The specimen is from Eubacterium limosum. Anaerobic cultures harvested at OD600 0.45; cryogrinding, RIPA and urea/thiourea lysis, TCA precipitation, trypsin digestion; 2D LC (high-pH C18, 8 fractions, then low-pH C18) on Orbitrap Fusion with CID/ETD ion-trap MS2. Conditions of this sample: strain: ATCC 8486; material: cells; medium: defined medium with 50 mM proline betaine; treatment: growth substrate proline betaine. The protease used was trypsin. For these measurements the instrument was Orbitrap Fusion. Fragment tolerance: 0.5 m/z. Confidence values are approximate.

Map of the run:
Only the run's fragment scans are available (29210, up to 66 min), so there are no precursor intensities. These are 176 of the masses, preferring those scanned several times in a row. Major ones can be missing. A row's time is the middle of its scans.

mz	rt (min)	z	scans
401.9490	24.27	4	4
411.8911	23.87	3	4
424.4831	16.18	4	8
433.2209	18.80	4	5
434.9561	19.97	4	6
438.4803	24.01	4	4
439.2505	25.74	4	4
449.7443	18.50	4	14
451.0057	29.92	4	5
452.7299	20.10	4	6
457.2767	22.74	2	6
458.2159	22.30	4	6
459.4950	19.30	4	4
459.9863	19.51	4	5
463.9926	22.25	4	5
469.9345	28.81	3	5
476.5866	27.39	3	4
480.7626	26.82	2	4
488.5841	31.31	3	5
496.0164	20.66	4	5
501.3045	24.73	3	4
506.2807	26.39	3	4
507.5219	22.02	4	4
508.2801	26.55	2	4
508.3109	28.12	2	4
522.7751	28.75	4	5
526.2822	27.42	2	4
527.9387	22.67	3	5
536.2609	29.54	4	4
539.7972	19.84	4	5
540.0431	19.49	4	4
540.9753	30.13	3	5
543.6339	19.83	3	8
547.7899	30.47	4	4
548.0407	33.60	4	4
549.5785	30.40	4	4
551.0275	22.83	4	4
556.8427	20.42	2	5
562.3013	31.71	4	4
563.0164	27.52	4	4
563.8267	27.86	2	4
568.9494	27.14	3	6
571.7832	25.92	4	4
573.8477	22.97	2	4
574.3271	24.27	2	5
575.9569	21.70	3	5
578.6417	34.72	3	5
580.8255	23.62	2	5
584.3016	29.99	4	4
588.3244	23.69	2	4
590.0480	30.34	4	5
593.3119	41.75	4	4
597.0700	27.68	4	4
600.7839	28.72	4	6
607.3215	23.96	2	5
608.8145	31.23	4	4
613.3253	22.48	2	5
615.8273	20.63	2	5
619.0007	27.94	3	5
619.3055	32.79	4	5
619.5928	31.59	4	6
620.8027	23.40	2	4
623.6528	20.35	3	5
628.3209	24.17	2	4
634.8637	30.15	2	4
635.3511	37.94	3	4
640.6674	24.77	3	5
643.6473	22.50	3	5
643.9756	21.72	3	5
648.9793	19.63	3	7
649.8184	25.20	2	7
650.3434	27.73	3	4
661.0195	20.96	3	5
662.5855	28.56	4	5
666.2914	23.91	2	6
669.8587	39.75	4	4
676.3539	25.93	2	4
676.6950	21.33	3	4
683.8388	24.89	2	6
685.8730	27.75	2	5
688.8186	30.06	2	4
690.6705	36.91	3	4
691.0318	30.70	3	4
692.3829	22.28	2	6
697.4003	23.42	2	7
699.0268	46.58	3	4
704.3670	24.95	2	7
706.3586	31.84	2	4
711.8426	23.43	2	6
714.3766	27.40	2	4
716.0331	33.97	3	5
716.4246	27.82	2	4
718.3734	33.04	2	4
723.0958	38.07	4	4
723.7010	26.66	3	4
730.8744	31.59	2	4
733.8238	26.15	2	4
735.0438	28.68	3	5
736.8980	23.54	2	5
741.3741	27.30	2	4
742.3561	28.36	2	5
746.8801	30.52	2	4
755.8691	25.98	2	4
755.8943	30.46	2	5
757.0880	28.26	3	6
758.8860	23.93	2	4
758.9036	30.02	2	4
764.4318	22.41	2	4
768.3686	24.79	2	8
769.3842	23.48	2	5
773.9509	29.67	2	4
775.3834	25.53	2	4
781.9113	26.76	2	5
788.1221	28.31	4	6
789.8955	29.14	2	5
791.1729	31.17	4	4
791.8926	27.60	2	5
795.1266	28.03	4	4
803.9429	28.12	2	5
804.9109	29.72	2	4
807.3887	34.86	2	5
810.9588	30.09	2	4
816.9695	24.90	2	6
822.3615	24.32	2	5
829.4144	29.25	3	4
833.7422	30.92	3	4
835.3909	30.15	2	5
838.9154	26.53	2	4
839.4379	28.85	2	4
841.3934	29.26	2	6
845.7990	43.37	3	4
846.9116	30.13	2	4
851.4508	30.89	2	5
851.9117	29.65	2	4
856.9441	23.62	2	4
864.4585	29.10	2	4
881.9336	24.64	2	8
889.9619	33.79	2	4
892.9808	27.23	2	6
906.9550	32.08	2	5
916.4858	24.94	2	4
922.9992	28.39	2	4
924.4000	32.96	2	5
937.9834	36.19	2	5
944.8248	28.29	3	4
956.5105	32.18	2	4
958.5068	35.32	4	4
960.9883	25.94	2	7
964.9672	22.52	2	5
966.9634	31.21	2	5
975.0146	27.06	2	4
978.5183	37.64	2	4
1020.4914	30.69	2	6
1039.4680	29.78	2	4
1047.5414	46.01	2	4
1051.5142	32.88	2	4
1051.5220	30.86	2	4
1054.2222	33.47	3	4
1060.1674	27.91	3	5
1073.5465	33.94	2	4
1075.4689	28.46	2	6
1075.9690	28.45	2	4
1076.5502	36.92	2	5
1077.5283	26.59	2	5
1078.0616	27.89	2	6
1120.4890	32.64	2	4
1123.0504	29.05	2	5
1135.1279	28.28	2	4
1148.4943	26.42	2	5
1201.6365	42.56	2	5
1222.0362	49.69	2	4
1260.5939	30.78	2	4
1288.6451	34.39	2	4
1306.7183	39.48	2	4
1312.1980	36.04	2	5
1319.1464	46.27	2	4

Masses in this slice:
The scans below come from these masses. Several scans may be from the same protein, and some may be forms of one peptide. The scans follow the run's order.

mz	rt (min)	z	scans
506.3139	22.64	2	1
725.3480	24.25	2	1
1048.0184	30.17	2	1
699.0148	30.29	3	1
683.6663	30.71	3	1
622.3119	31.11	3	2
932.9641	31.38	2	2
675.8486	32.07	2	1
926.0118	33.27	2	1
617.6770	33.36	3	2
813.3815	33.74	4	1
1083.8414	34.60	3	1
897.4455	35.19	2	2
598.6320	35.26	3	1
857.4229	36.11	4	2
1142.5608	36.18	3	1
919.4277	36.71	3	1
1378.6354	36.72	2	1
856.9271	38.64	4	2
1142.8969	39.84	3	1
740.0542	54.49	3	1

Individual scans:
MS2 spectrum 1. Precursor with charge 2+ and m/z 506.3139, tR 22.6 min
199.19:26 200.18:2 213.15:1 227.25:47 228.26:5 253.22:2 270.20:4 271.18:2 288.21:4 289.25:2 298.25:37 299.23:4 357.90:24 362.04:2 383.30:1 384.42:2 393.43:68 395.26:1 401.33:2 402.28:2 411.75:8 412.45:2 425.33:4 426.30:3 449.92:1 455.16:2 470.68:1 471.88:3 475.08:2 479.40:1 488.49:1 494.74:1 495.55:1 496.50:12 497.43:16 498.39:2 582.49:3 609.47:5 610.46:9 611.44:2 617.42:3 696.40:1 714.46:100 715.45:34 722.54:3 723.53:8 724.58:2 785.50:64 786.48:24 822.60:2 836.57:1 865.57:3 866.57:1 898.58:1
ID: LLAPGTQAIK [confident]
From: Class II fructose-1,6-bisphosphate aldolase (fba, A0AAC9W3J7)
Peak annotations:
- y_6, 617.42
- y_7, 714.46
- y_7++, 357.90
- y_8, 785.50
- y_8++, 393.43
- b_2, 227.25
- b_3, 298.25
- b_9, 865.57
- a_2, 199.19
- a_3, 270.20
- prec-H2O++, 497.43
- y_7 isotope, 715.45
- y_8 isotope, 786.48
- b_9 isotope, 866.57

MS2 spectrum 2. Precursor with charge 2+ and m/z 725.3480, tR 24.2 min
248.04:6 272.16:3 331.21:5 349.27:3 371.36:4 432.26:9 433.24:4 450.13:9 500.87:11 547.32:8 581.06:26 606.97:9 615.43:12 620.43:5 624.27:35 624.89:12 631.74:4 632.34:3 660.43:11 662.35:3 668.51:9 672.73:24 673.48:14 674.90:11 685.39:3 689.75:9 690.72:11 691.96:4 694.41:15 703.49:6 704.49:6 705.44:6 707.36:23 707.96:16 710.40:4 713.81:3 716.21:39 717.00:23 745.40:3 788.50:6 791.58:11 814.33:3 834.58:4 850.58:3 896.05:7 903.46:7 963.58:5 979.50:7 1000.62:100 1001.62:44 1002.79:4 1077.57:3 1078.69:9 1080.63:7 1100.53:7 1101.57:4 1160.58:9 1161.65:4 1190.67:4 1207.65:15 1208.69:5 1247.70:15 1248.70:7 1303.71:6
ID: TTSC[Carbamidomethyl]PDQLSEALK [confident]
From: ribonucleoside-diphosphate reductase (B2M23_17535, A0AAC9W405)
Peak annotations:
- y_3, 331.21
- y_6, 660.43
- y_7, 788.50
- y_9, 1000.62
- y_9++, 500.87
- y_10, 1160.58
- y_10++, 581.06
- y_11, 1247.70
- y_11++, 624.27
- y_12++, 674.90
- b_4, 450.13
- b_6, 662.35
- b_11, 1190.67
- b_12, 1303.71
- y_11-H2O++, 615.43
- b_3-H2O, 272.16
- b_4-H2O, 432.26
- y_5 or b_5, 547.32
- prec-H2O++, 716.21
- y_9 isotope, 1001.62
- y_10 isotope, 1161.65
- y_11 isotope, 1248.70

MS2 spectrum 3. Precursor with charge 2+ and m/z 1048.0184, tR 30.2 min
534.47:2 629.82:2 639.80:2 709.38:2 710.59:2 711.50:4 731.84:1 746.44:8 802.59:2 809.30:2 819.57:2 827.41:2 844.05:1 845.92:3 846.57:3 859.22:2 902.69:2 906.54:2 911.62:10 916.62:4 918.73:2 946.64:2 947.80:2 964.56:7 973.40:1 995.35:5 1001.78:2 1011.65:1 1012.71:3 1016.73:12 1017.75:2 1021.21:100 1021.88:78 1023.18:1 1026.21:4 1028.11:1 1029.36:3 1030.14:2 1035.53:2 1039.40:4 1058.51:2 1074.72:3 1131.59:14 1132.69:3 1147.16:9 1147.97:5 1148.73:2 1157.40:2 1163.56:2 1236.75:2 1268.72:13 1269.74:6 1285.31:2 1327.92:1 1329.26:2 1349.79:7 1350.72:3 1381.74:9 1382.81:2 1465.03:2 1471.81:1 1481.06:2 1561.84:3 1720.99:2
ID: TGDMPLVLHGGTGIPDEMVR [confident]
From: Class II fructose-1,6-bisphosphate aldolase (fba, A0AAC9W3J7)
Peak annotations:
- y_6, 746.44
- y_8, 916.62
- y_10, 1074.72
- y_11, 1131.59
- y_12, 1268.72
- y_13, 1381.74
- b_9, 964.56
- b_14, 1349.79
- b_16, 1561.84
- y_17++ or b_18++, 911.62
- y_11 isotope, 1132.69
- y_12 isotope, 1269.74
- b_14 isotope, 1350.72
- y_13 isotope, 1382.81

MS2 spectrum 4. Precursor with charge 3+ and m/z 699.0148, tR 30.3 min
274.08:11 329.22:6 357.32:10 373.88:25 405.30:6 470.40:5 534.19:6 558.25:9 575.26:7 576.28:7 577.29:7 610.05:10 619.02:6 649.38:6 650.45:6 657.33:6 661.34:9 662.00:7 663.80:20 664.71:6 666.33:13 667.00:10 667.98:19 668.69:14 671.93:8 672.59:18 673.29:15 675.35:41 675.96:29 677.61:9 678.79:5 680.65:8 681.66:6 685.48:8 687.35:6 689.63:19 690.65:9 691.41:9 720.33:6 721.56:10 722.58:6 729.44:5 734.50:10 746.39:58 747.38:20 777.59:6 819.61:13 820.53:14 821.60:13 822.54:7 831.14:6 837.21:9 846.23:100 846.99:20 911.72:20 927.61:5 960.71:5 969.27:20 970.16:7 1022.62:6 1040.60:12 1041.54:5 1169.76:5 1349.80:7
ID: TGDMPLVLHGGTGIPDEMVR [confident]
From: Class II fructose-1,6-bisphosphate aldolase (fba, A0AAC9W3J7)
Peak annotations:
- y_4, 534.19
- y_5, 649.38
- y_6, 746.39
- y_6++, 373.88
- y_18++, 969.27
- b_13++, 619.02
- b_14, 1349.80
- b_14++, 675.35
- b_13-H2O++, 610.05
- b_14-H2O++, 666.33
- y_2 or b_3, 274.08
- y_16++ or b_17++, 846.23
- y_17++ or b_18++, 911.72
- y_6 isotope, 747.38

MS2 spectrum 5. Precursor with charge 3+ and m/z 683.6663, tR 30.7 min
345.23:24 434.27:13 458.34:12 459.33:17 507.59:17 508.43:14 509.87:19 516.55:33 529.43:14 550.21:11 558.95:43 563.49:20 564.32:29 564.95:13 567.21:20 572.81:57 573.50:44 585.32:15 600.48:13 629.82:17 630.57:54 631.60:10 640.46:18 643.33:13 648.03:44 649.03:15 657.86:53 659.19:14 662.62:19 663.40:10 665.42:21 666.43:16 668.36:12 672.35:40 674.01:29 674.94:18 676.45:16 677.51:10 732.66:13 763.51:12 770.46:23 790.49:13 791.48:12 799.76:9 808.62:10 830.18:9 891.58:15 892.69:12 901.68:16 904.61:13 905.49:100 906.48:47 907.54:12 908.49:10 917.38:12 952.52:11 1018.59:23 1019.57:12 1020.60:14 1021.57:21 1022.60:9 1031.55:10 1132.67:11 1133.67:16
ID: AGHYGVGQFNINN[Deamidated]LEWTK [likely]; AGHYGVGQFNIN[Deamidated]NLEWTK [unlikely]
Localization is not certain.
From: Class II fructose-1,6-bisphosphate aldolase (fba, A0AAC9W3J7)
Peak annotations for the first candidate:
- y_3, 434.27
- y_4, 563.49
- y_5, 676.45
- y_7, 905.49
- y_8, 1018.59
- y_9, 1132.67
- y_10++, 640.46
- b_6, 585.32
- b_8, 770.46
- b_9, 917.38
- b_9++, 459.33
- b_10, 1031.55
- b_10++, 516.55
- b_11++, 572.81
- b_12++, 629.82
- b_15++, 808.62
- b_16++, 901.68
- y_9++ or b_6-H2O, 567.21
- y_7 isotope, 906.48
- y_8 isotope, 1019.57

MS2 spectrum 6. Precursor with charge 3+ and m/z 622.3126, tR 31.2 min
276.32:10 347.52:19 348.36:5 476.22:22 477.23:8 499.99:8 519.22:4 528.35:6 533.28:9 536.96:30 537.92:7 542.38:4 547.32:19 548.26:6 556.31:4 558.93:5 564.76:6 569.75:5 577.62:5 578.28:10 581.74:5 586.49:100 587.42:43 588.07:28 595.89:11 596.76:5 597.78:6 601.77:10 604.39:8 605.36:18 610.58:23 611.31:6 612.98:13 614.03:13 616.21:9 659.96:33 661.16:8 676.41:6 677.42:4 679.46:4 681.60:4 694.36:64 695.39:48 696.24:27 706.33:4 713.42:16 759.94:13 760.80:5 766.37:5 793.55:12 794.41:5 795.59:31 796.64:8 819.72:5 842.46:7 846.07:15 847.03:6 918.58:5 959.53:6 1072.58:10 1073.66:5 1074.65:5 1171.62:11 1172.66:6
ID: INVNTEC[Carbamidomethyl]QLVFAEATR [confident]
From: Class II fructose-1,6-bisphosphate aldolase (fba, A0AAC9W3J7)
Peak annotations:
- y_2, 276.32
- y_4, 476.22
- y_5, 547.32
- y_6, 694.36
- y_7, 793.55
- y_10++, 597.78
- y_14++, 819.72
- b_5, 542.38
- b_8, 959.53
- b_9, 1072.58
- b_9++, 536.96
- b_10, 1171.62
- b_10++, 586.49
- b_11++, 659.96
- b_13++, 759.94
- b_14++, 795.59
- b_15++, 846.07
- y_6-H2O, 676.41
- y_4 isotope, 477.23
- y_5 isotope, 548.26
- y_7 isotope, 794.41
- b_9 isotope, 1073.66
- b_10 isotope, 1172.66

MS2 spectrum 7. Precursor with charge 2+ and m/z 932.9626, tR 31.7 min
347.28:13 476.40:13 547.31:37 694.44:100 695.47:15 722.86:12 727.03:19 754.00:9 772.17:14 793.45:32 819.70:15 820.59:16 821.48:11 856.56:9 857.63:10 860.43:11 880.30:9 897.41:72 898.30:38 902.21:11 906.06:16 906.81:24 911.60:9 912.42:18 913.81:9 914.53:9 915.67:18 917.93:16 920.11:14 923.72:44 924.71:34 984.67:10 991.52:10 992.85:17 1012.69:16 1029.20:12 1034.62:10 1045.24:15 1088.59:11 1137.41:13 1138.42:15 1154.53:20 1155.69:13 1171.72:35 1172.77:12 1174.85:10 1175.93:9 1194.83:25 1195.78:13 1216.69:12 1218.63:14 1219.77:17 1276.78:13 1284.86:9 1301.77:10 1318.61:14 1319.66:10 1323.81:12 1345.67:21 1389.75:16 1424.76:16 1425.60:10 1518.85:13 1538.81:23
The same neutral mass as scan 6, at another charge. Recurring here: scan 6's b_10, y_4, y_5, y_6, y_7 and y_14++.
ID: INVNTEC[Carbamidomethyl]QLVFAEATR [confident]
From: Class II fructose-1,6-bisphosphate aldolase (fba, A0AAC9W3J7)
Peak annotations:
- y_3, 347.28
- y_4, 476.40
- y_5, 547.31
- y_6, 694.44
- y_7, 793.45
- y_9, 1034.62
- y_11, 1323.81
- y_12, 1424.76
- y_13, 1538.81
- y_14++, 819.70
- b_10, 1171.72
- b_11, 1318.61
- b_12, 1389.75
- b_13, 1518.85
- b_10-NH3, 1154.53
- b_11-NH3, 1301.77
- prec-H2O++, 923.72
- y_6 isotope, 695.47
- b_10-NH3 isotope, 1155.69
- b_10 isotope, 1172.77
- b_11 isotope, 1319.66
- y_12 isotope, 1425.60

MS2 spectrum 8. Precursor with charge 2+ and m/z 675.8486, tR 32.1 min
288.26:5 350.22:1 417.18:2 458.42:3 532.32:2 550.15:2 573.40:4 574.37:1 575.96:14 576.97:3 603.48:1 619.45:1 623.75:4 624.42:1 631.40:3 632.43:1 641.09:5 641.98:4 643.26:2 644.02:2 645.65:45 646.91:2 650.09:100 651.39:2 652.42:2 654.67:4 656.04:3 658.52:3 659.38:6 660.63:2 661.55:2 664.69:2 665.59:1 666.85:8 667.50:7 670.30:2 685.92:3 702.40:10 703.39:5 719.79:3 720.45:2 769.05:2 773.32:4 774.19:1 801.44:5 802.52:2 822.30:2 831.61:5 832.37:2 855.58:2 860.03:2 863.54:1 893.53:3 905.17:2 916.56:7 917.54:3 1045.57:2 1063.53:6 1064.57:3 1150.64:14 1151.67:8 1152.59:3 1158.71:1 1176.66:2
ID: SISFDVEDGIIR [confident]
From: ribonucleoside-diphosphate reductase (B2M23_17535, A0AAC9W405)
Peak annotations:
- y_4, 458.42
- y_5, 573.40
- y_6, 702.40
- y_7, 801.44
- y_8, 916.56
- y_10, 1150.64
- y_10++, 575.96
- b_8, 893.53
- b_11, 1176.66
- b_6-H2O, 631.40
- prec-H2O++, 666.85
- y_5 isotope, 574.37
- b_6-H2O isotope, 632.43
- y_6 isotope, 703.39
- y_7 isotope, 802.52
- y_8 isotope, 917.54
- y_10 isotope, 1151.67

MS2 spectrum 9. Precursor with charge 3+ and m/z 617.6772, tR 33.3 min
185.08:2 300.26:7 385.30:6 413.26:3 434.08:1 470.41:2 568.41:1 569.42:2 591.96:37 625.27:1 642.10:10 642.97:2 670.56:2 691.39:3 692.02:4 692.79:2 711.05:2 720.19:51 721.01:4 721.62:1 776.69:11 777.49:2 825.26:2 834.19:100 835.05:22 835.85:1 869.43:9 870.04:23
ID: IADLGVTMLAAGIGNIHGK [confident]
From: Class II fructose-1,6-bisphosphate aldolase (fba, A0AAC9W3J7)
Peak annotations:
- y_5, 568.41
- y_13++, 642.10
- y_14++, 691.39
- y_15++, 720.19
- y_16++, 776.69
- y_17++, 834.19
- y_18++, 869.43
- b_2, 185.08
- b_3, 300.26
- b_4, 413.26
- b_5, 470.41
- b_6, 569.42
- a_4, 385.30

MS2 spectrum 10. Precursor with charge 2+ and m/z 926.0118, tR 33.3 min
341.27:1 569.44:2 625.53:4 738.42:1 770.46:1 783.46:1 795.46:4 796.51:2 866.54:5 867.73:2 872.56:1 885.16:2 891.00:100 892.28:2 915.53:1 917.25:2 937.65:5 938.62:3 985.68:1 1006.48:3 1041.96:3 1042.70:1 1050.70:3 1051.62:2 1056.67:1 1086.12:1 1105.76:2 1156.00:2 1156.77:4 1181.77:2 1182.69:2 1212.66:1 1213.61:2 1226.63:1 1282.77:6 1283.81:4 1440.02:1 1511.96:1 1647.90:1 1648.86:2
ID: IADLGVTMLAAGIGNIHGK [confident]
From: Class II fructose-1,6-bisphosphate aldolase (fba, A0AAC9W3J7)
Peak annotations:
- y_3, 341.27
- y_6, 625.53
- y_8, 795.46
- y_9, 866.54
- y_10, 937.65
- y_11, 1050.70
- y_13, 1282.77
- b_6, 569.44
- b_10, 985.68
- b_11, 1056.67
- b_14, 1283.81
- b_8-H2O, 783.46
- y_8 isotope, 796.51
- y_9 isotope, 867.73
- y_10 isotope, 938.62
- y_11 isotope, 1051.62

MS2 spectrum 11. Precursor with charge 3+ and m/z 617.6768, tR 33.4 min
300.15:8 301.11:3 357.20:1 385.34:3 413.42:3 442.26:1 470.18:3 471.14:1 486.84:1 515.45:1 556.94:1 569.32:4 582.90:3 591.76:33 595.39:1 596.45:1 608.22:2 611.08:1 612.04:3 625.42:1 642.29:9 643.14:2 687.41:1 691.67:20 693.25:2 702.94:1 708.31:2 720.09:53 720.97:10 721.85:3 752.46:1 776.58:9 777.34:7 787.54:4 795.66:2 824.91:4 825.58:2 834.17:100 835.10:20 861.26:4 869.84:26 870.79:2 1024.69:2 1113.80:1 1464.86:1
Same precursor as scan 9 and at about the same time. The peaks in common include scan 9's b_4, b_5, b_6, y_14++, y_15++, y_16++, y_17++ and y_18++.
ID: IADLGVTMLAAGIGNIHGK [confident]
From: Class II fructose-1,6-bisphosphate aldolase (fba, A0AAC9W3J7)
Peak annotations:
- y_12++, 591.76
- y_14++, 691.67
- y_15++, 720.09
- y_16++, 776.58
- y_17++, 834.17
- y_18++, 869.84
- b_3, 300.15
- b_4, 413.42
- b_5, 470.18
- b_6, 569.32
- a_4, 385.34
- prec-H2O+++, 612.04
- b_5 isotope, 471.14

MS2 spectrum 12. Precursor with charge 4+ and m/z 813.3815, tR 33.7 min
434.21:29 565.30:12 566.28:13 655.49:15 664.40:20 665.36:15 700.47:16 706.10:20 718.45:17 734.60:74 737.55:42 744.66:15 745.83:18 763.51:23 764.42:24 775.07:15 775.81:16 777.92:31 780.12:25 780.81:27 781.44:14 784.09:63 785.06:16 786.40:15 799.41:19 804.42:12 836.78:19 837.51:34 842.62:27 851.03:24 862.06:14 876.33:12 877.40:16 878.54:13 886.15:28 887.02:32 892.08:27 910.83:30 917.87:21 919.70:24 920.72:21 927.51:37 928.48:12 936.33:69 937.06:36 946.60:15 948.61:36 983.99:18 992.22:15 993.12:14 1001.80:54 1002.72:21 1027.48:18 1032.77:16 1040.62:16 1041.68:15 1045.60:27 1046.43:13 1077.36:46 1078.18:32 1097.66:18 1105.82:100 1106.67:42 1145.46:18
ID: GLSLEAEVGAIGGEEDGVVGTGEFADPEEC[Carbamidomethyl]KK isolated at M+1 [probable]
From: Class II fructose-1,6-bisphosphate aldolase (fba, A0AAC9W3J7)
Peak annotations:
- y_11++, 655.49
- y_13++, 734.60
- y_16++, 862.06
- y_17++, 919.70
- y_18++, 983.99
- y_20++, 1077.36
- y_21++, 1105.82
- y_21+++, 737.55
- b_7, 700.47
- b_8, 799.41
- b_10, 927.51
- b_11, 1040.62
- b_12, 1097.66
- b_16++, 764.42
- b_18++, 842.62
- b_19++, 892.08
- b_8-H2O, 781.44
- b_17-H2O++ or y_14++, 784.09
- b_10 isotope, 928.48

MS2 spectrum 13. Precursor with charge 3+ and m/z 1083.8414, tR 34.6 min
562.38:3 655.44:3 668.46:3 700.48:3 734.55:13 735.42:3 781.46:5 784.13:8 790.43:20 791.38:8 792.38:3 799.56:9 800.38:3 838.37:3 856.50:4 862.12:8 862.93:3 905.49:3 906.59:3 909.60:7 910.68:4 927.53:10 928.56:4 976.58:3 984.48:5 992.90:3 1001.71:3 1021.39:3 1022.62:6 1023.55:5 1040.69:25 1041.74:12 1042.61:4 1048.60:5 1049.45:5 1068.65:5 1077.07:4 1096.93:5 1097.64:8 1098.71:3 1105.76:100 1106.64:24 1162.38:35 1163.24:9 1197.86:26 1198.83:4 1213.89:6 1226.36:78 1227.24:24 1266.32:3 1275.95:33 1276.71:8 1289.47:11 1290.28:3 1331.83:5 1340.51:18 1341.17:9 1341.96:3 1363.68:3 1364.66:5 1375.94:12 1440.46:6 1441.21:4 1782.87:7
ID: GLSLEAEVGAIGGEEDGVVGTGEFADPEEC[Carbamidomethyl]KK [confident]
From: Class II fructose-1,6-bisphosphate aldolase (fba, A0AAC9W3J7)
Peak annotations:
- y_6, 790.43
- y_7, 905.49
- y_8, 976.58
- y_9++, 562.38
- y_11++, 655.44
- y_13++, 734.55
- y_16++, 862.12
- y_19++, 1048.60
- y_20++, 1077.07
- y_21++, 1105.76
- y_22++, 1162.38
- y_23++, 1197.86
- y_24++, 1226.36
- y_25++, 1275.95
- y_26++, 1340.51
- y_27++, 1375.94
- b_7, 700.48
- b_8, 799.56
- b_9, 856.50
- b_10, 927.53
- b_11, 1040.69
- b_12, 1097.64
- b_19, 1782.87
- b_8-H2O, 781.46
- b_10-H2O, 909.60
- b_11-H2O, 1022.62
- y_6 isotope, 791.38
- b_8 isotope, 800.38
- b_10-H2O isotope, 910.68
- b_10 isotope, 928.56
- b_11 isotope, 1041.74
- b_12 isotope, 1098.71

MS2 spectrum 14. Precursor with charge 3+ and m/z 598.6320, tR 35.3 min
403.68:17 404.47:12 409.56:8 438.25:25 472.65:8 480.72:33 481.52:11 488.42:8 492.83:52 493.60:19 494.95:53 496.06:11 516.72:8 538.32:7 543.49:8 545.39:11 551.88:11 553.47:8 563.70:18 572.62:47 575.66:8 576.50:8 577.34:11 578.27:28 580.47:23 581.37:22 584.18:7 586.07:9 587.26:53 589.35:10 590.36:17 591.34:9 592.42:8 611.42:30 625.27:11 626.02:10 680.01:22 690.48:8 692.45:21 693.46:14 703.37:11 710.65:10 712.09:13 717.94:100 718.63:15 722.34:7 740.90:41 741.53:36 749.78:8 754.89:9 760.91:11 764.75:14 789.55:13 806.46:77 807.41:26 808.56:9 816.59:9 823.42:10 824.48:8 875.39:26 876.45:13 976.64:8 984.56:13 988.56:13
ID: YPENWQGLNFDVLAK [probable]
From: Class II fructose-1,6-bisphosphate aldolase (fba, A0AAC9W3J7)
Peak annotations:
- y_5, 545.39
- y_6, 692.45
- y_7, 806.46
- y_7++, 403.68
- y_9, 976.64
- b_5, 690.48
- b_7, 875.39
- b_7++, 438.25
- b_8, 988.56
- b_8++, 494.95
- b_9++, 551.88
- b_10++, 625.27
- y_7 isotope, 807.41
- b_7 isotope, 876.45

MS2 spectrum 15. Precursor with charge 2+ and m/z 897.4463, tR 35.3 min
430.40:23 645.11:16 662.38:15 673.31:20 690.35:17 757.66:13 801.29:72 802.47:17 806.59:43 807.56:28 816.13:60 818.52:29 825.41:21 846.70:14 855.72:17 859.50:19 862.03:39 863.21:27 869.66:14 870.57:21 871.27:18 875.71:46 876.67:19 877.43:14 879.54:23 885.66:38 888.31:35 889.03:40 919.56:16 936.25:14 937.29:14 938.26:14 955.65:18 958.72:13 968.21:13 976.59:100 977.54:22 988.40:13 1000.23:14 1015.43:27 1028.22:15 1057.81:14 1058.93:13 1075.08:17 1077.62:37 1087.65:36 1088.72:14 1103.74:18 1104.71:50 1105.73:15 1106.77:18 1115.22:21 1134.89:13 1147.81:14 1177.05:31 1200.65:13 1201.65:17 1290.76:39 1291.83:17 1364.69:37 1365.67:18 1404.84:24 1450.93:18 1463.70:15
Same neutral mass as scan 14, at another charge and at about the same time. Recurring here: scan 14's b_5, b_8, y_7 and y_9.
ID: YPENWQGLNFDVLAK [confident]
From: Class II fructose-1,6-bisphosphate aldolase (fba, A0AAC9W3J7)
Peak annotations:
- y_4, 430.40
- y_7, 806.59
- y_8, 919.56
- y_9, 976.59
- y_10, 1104.71
- y_11, 1290.76
- y_12, 1404.84
- y_14++, 816.13
- b_5, 690.35
- b_6, 818.52
- b_8, 988.40
- b_11, 1364.69
- b_12, 1463.70
- y_10-NH3, 1087.65
- b_5-NH3, 673.31
- a_5, 662.38
- prec-H2O++, 888.31
- y_7 isotope, 807.56
- y_9 isotope, 977.54
- y_10-NH3 isotope, 1088.72
- y_10 isotope, 1105.73
- y_11 isotope, 1291.83
- b_11 isotope, 1365.67

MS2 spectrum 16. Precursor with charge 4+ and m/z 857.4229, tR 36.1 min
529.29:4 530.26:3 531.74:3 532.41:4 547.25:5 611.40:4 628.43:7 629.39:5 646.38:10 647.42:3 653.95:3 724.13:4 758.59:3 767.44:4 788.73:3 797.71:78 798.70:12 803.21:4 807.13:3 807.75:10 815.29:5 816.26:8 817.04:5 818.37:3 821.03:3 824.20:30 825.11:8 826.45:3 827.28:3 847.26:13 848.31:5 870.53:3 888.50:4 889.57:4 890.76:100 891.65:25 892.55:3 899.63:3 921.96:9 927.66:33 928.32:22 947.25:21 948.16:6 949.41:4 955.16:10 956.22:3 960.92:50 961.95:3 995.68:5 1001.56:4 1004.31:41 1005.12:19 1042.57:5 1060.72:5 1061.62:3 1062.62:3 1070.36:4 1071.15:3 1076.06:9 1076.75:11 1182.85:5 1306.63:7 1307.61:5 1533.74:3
ID: TVTNMVN[Deamidated]GMLDELNISVPVALHLDHGSYEGAK isolated at M+1 [probable]
From: Class II fructose-1,6-bisphosphate aldolase (fba, A0AAC9W3J7)
Peak annotations:
- y_10, 1076.75
- y_15++, 797.71
- y_16++, 847.26
- y_17++, 890.76
- y_18++, 947.25
- y_19++, 1004.31
- y_20++, 1060.72
- y_22++, 1182.85
- y_26+++, 927.66
- y_27+++, 960.92
- y_30+++, 1076.06
- b_5, 547.25
- b_6, 646.38
- b_8, 818.37
- b_9, 949.41
- b_10, 1062.62
- b_12, 1306.63
- b_14, 1533.74
- b_15++, 824.20
- b_5-H2O, 529.29
- b_6-H2O, 628.43
- b_6 isotope, 647.42
- b_12 isotope, 1307.61

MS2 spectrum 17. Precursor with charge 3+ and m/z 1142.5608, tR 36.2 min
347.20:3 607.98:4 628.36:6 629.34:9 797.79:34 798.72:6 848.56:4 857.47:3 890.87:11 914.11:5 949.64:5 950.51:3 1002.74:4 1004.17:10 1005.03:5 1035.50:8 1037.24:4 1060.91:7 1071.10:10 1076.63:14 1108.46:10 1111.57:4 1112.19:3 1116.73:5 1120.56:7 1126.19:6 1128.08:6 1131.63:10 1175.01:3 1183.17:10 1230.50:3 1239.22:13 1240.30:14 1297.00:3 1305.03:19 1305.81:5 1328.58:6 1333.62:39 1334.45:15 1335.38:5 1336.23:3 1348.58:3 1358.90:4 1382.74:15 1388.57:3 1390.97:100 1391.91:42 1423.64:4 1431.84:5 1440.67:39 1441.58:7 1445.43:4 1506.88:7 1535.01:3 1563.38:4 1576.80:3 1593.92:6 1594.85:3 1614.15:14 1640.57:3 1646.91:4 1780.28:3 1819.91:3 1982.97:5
ID: TVTNMVNGMLDELN[Deamidated]ISVPVALHLDHGSYEGAK [unlikely]; TVTNMVN[Deamidated]GMLDELNISVPVALHLDHGSYEGAK [unlikely]
Localization is not certain.
From: Class II fructose-1,6-bisphosphate aldolase (fba, A0AAC9W3J7), if the peptide is right
Peak annotations for the first candidate:
- y_8, 848.56
- y_10, 1076.63
- y_15, 1593.92
- y_15++, 797.79
- y_17++, 890.87
- y_20++, 1060.91
- y_22++, 1183.17
- y_24++, 1305.03
- y_25++, 1333.62
- y_26++, 1390.97
- y_27++, 1440.67
- b_15, 1646.91
- b_31++, 1640.57
- y_21-H2O++, 1116.73
- b_6-H2O, 628.36
- b_6-NH3, 629.34
- y_28+++ or y_19++, 1004.17
- y_15 isotope, 1594.85

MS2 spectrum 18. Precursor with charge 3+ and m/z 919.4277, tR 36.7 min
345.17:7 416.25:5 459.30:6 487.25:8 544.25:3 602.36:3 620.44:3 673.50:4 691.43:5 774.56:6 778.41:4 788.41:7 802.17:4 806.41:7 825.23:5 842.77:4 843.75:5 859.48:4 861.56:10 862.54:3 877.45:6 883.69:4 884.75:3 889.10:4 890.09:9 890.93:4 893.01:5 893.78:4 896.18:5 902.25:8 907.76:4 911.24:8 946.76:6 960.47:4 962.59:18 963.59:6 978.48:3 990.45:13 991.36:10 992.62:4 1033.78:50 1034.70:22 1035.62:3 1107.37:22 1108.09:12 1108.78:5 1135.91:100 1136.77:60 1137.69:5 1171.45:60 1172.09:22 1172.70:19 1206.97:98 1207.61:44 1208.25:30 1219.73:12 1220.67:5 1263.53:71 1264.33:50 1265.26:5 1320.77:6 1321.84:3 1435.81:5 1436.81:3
ID: AC[Carbamidomethyl]IAAGFSSIMFDGSHLPFDENIEK [probable]
From: Class II fructose-1,6-bisphosphate aldolase (fba, A0AAC9W3J7)
Peak annotations:
- y_15++, 890.09
- y_17++, 990.45
- y_18++, 1033.78
- y_19++, 1107.37
- y_20++, 1135.91
- y_21++, 1171.45
- y_22++, 1206.97
- y_23++, 1263.53
- b_3, 345.17
- b_4, 416.25
- b_5, 487.25
- b_6, 544.25
- b_7, 691.43
- b_8, 778.41
- b_10, 978.48
- b_17++, 883.69
- y_7-NH3, 877.45
- b_10-H2O, 960.47

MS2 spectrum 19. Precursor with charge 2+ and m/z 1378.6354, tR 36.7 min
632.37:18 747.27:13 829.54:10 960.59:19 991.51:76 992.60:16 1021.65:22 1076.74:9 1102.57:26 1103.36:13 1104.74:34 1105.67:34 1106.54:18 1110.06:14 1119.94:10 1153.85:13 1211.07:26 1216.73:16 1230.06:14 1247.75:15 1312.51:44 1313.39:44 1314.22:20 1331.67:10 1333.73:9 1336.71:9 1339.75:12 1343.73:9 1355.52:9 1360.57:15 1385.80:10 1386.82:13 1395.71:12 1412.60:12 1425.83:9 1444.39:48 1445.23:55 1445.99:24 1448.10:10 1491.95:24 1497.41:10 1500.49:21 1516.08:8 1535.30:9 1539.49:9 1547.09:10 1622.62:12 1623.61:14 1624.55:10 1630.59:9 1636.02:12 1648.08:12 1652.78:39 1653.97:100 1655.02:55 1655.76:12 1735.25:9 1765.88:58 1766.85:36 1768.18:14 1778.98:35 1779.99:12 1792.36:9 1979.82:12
ID: AC[Carbamidomethyl]IAAGFSSIMFDGSHLPFDENIEK [probable]
From: Class II fructose-1,6-bisphosphate aldolase (fba, A0AAC9W3J7)
Peak annotations:
- y_5, 632.37
- y_6, 747.27
- y_8, 991.51
- y_9, 1104.74
- y_12, 1385.80
- y_15, 1778.98
- b_16, 1652.78
- b_17, 1765.88
- b_10-H2O, 960.59
- y_8 isotope, 992.60
- b_17 isotope, 1766.85
- y_15 isotope, 1779.99

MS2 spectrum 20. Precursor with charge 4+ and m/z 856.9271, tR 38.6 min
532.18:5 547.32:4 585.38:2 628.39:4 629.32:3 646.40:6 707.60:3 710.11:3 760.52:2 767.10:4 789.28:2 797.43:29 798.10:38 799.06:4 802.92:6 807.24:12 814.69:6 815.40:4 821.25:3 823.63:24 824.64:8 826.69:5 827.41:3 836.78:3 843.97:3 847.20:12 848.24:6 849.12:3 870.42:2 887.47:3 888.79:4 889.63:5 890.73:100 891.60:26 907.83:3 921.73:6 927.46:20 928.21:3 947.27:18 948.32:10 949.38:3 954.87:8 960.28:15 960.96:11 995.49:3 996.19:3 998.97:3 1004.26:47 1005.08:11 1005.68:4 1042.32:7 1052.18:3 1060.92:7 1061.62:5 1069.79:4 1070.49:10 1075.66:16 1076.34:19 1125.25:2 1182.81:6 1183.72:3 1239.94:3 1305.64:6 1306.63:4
ID: TVTNMVNGMLDELNISVPVALHLDHGSYEGAK [confident]
From: Class II fructose-1,6-bisphosphate aldolase (fba, A0AAC9W3J7)
Peak annotations:
- y_10, 1076.34
- y_15++, 797.43
- y_16++, 847.20
- y_17++, 890.73
- y_18++, 947.27
- y_19++, 1004.26
- y_26+++, 927.46
- y_27+++, 960.28
- y_30+++, 1075.66
- b_15++, 823.63

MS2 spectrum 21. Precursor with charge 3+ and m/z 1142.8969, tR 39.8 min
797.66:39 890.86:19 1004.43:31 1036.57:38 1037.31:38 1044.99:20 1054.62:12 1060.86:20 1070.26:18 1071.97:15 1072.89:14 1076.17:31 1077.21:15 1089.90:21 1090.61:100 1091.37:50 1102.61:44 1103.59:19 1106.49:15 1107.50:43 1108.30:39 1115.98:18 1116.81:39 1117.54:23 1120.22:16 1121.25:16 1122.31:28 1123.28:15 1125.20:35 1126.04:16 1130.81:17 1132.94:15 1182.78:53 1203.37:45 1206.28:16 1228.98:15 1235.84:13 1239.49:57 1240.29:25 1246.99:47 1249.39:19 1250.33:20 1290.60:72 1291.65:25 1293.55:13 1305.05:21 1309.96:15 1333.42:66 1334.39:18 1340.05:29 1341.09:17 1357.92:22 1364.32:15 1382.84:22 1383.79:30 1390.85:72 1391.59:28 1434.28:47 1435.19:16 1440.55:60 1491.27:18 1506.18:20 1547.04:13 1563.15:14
ID: TVTNMVN[Deamidated]GMLDELNISVPVALHLDHGSYEGAK isolated at M+1 [possible]; TVTNMVNGMLDELN[Deamidated]ISVPVALHLDHGSYEGAK isolated at M+1 [unlikely]
From: Class II fructose-1,6-bisphosphate aldolase (fba, A0AAC9W3J7), if the peptide is right
Peak annotations for the first candidate:
- y_15++, 797.66
- y_17++, 890.86
- y_20++, 1060.86
- y_21++, 1125.20
- y_22++, 1182.78
- y_23++, 1239.49
- y_24++, 1305.05
- y_25++, 1333.42
- y_26++, 1390.85
- y_27++, 1440.55
- y_28++, 1506.18
- y_29++, 1563.15
- b_21++, 1107.50
- y_19++ or y_28+++, 1004.43
- y_30+++ or y_10, 1076.17

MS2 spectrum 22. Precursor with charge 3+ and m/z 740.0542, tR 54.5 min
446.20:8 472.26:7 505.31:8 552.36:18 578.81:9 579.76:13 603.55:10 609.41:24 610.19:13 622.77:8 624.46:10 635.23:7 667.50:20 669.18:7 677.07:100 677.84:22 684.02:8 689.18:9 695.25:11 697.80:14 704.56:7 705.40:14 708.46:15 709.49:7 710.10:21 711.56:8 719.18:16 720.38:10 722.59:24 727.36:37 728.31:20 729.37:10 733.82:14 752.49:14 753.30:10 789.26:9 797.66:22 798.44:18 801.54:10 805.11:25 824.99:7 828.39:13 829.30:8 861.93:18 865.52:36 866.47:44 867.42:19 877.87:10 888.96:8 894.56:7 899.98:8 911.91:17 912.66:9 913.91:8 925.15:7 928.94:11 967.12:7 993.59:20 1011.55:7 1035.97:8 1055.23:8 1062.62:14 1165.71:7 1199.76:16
ID: no confident match

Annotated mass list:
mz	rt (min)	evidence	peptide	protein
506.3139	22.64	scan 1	LLAPGTQAIK	fba
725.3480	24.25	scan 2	TTSC[Carbamidomethyl]PDQLSEALK	ribonucleoside-diphosphate reductase (A0AAC9W405)
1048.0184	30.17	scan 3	TGDMPLVLHGGTGIPDEMVR	fba
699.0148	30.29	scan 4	TGDMPLVLHGGTGIPDEMVR	fba
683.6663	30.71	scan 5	AGHYGVGQFNINN[Deamidated]LEWTK (site uncertain)	fba
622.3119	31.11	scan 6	INVNTEC[Carbamidomethyl]QLVFAEATR	fba
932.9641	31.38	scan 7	INVNTEC[Carbamidomethyl]QLVFAEATR	fba
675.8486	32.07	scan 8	SISFDVEDGIIR	ribonucleoside-diphosphate reductase (A0AAC9W405)
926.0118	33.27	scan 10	IADLGVTMLAAGIGNIHGK	fba
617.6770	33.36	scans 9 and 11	IADLGVTMLAAGIGNIHGK	fba
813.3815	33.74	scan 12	GLSLEAEVGAIGGEEDGVVGTGEFADPEEC[Carbamidomethyl]KK isolated at M+1	fba
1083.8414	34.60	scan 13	GLSLEAEVGAIGGEEDGVVGTGEFADPEEC[Carbamidomethyl]KK	fba
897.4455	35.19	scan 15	YPENWQGLNFDVLAK	fba
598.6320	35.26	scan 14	YPENWQGLNFDVLAK	fba
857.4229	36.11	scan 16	TVTNMVN[Deamidated]GMLDELNISVPVALHLDHGSYEGAK isolated at M+1	fba
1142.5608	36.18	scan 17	TVTNMVNGMLDELN[Deamidated]ISVPVALHLDHGSYEGAK (only a guess)	fba, if the peptide is right
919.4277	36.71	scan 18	AC[Carbamidomethyl]IAAGFSSIMFDGSHLPFDENIEK	fba
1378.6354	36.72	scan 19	AC[Carbamidomethyl]IAAGFSSIMFDGSHLPFDENIEK	fba
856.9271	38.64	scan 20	TVTNMVNGMLDELNISVPVALHLDHGSYEGAK	fba
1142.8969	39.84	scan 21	TVTNMVN[Deamidated]GMLDELNISVPVALHLDHGSYEGAK isolated at M+1 (only a guess)	fba, if the peptide is right
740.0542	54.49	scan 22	unknown	-

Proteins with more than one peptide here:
- Scans 1, 3, 4, 5, 6, 7, 9, 10, 11, 12, 13, 14, 15, 16, 18, 19 and 20: 9 peptides of Class II fructose-1,6-bisphosphate aldolase (fba, A0AAC9W3J7). These scans cover residues 14-31, 61-117, 129-194, 199-218, 228-243 and 262-271 of its 289 residues. Scans 17 and 21 may belong here too.
- Scans 2 and 8: 2 peptides of ribonucleoside-diphosphate reductase (B2M23_17535, A0AAC9W405). These scans cover residues 14-25 and 65-77 of its 82 residues.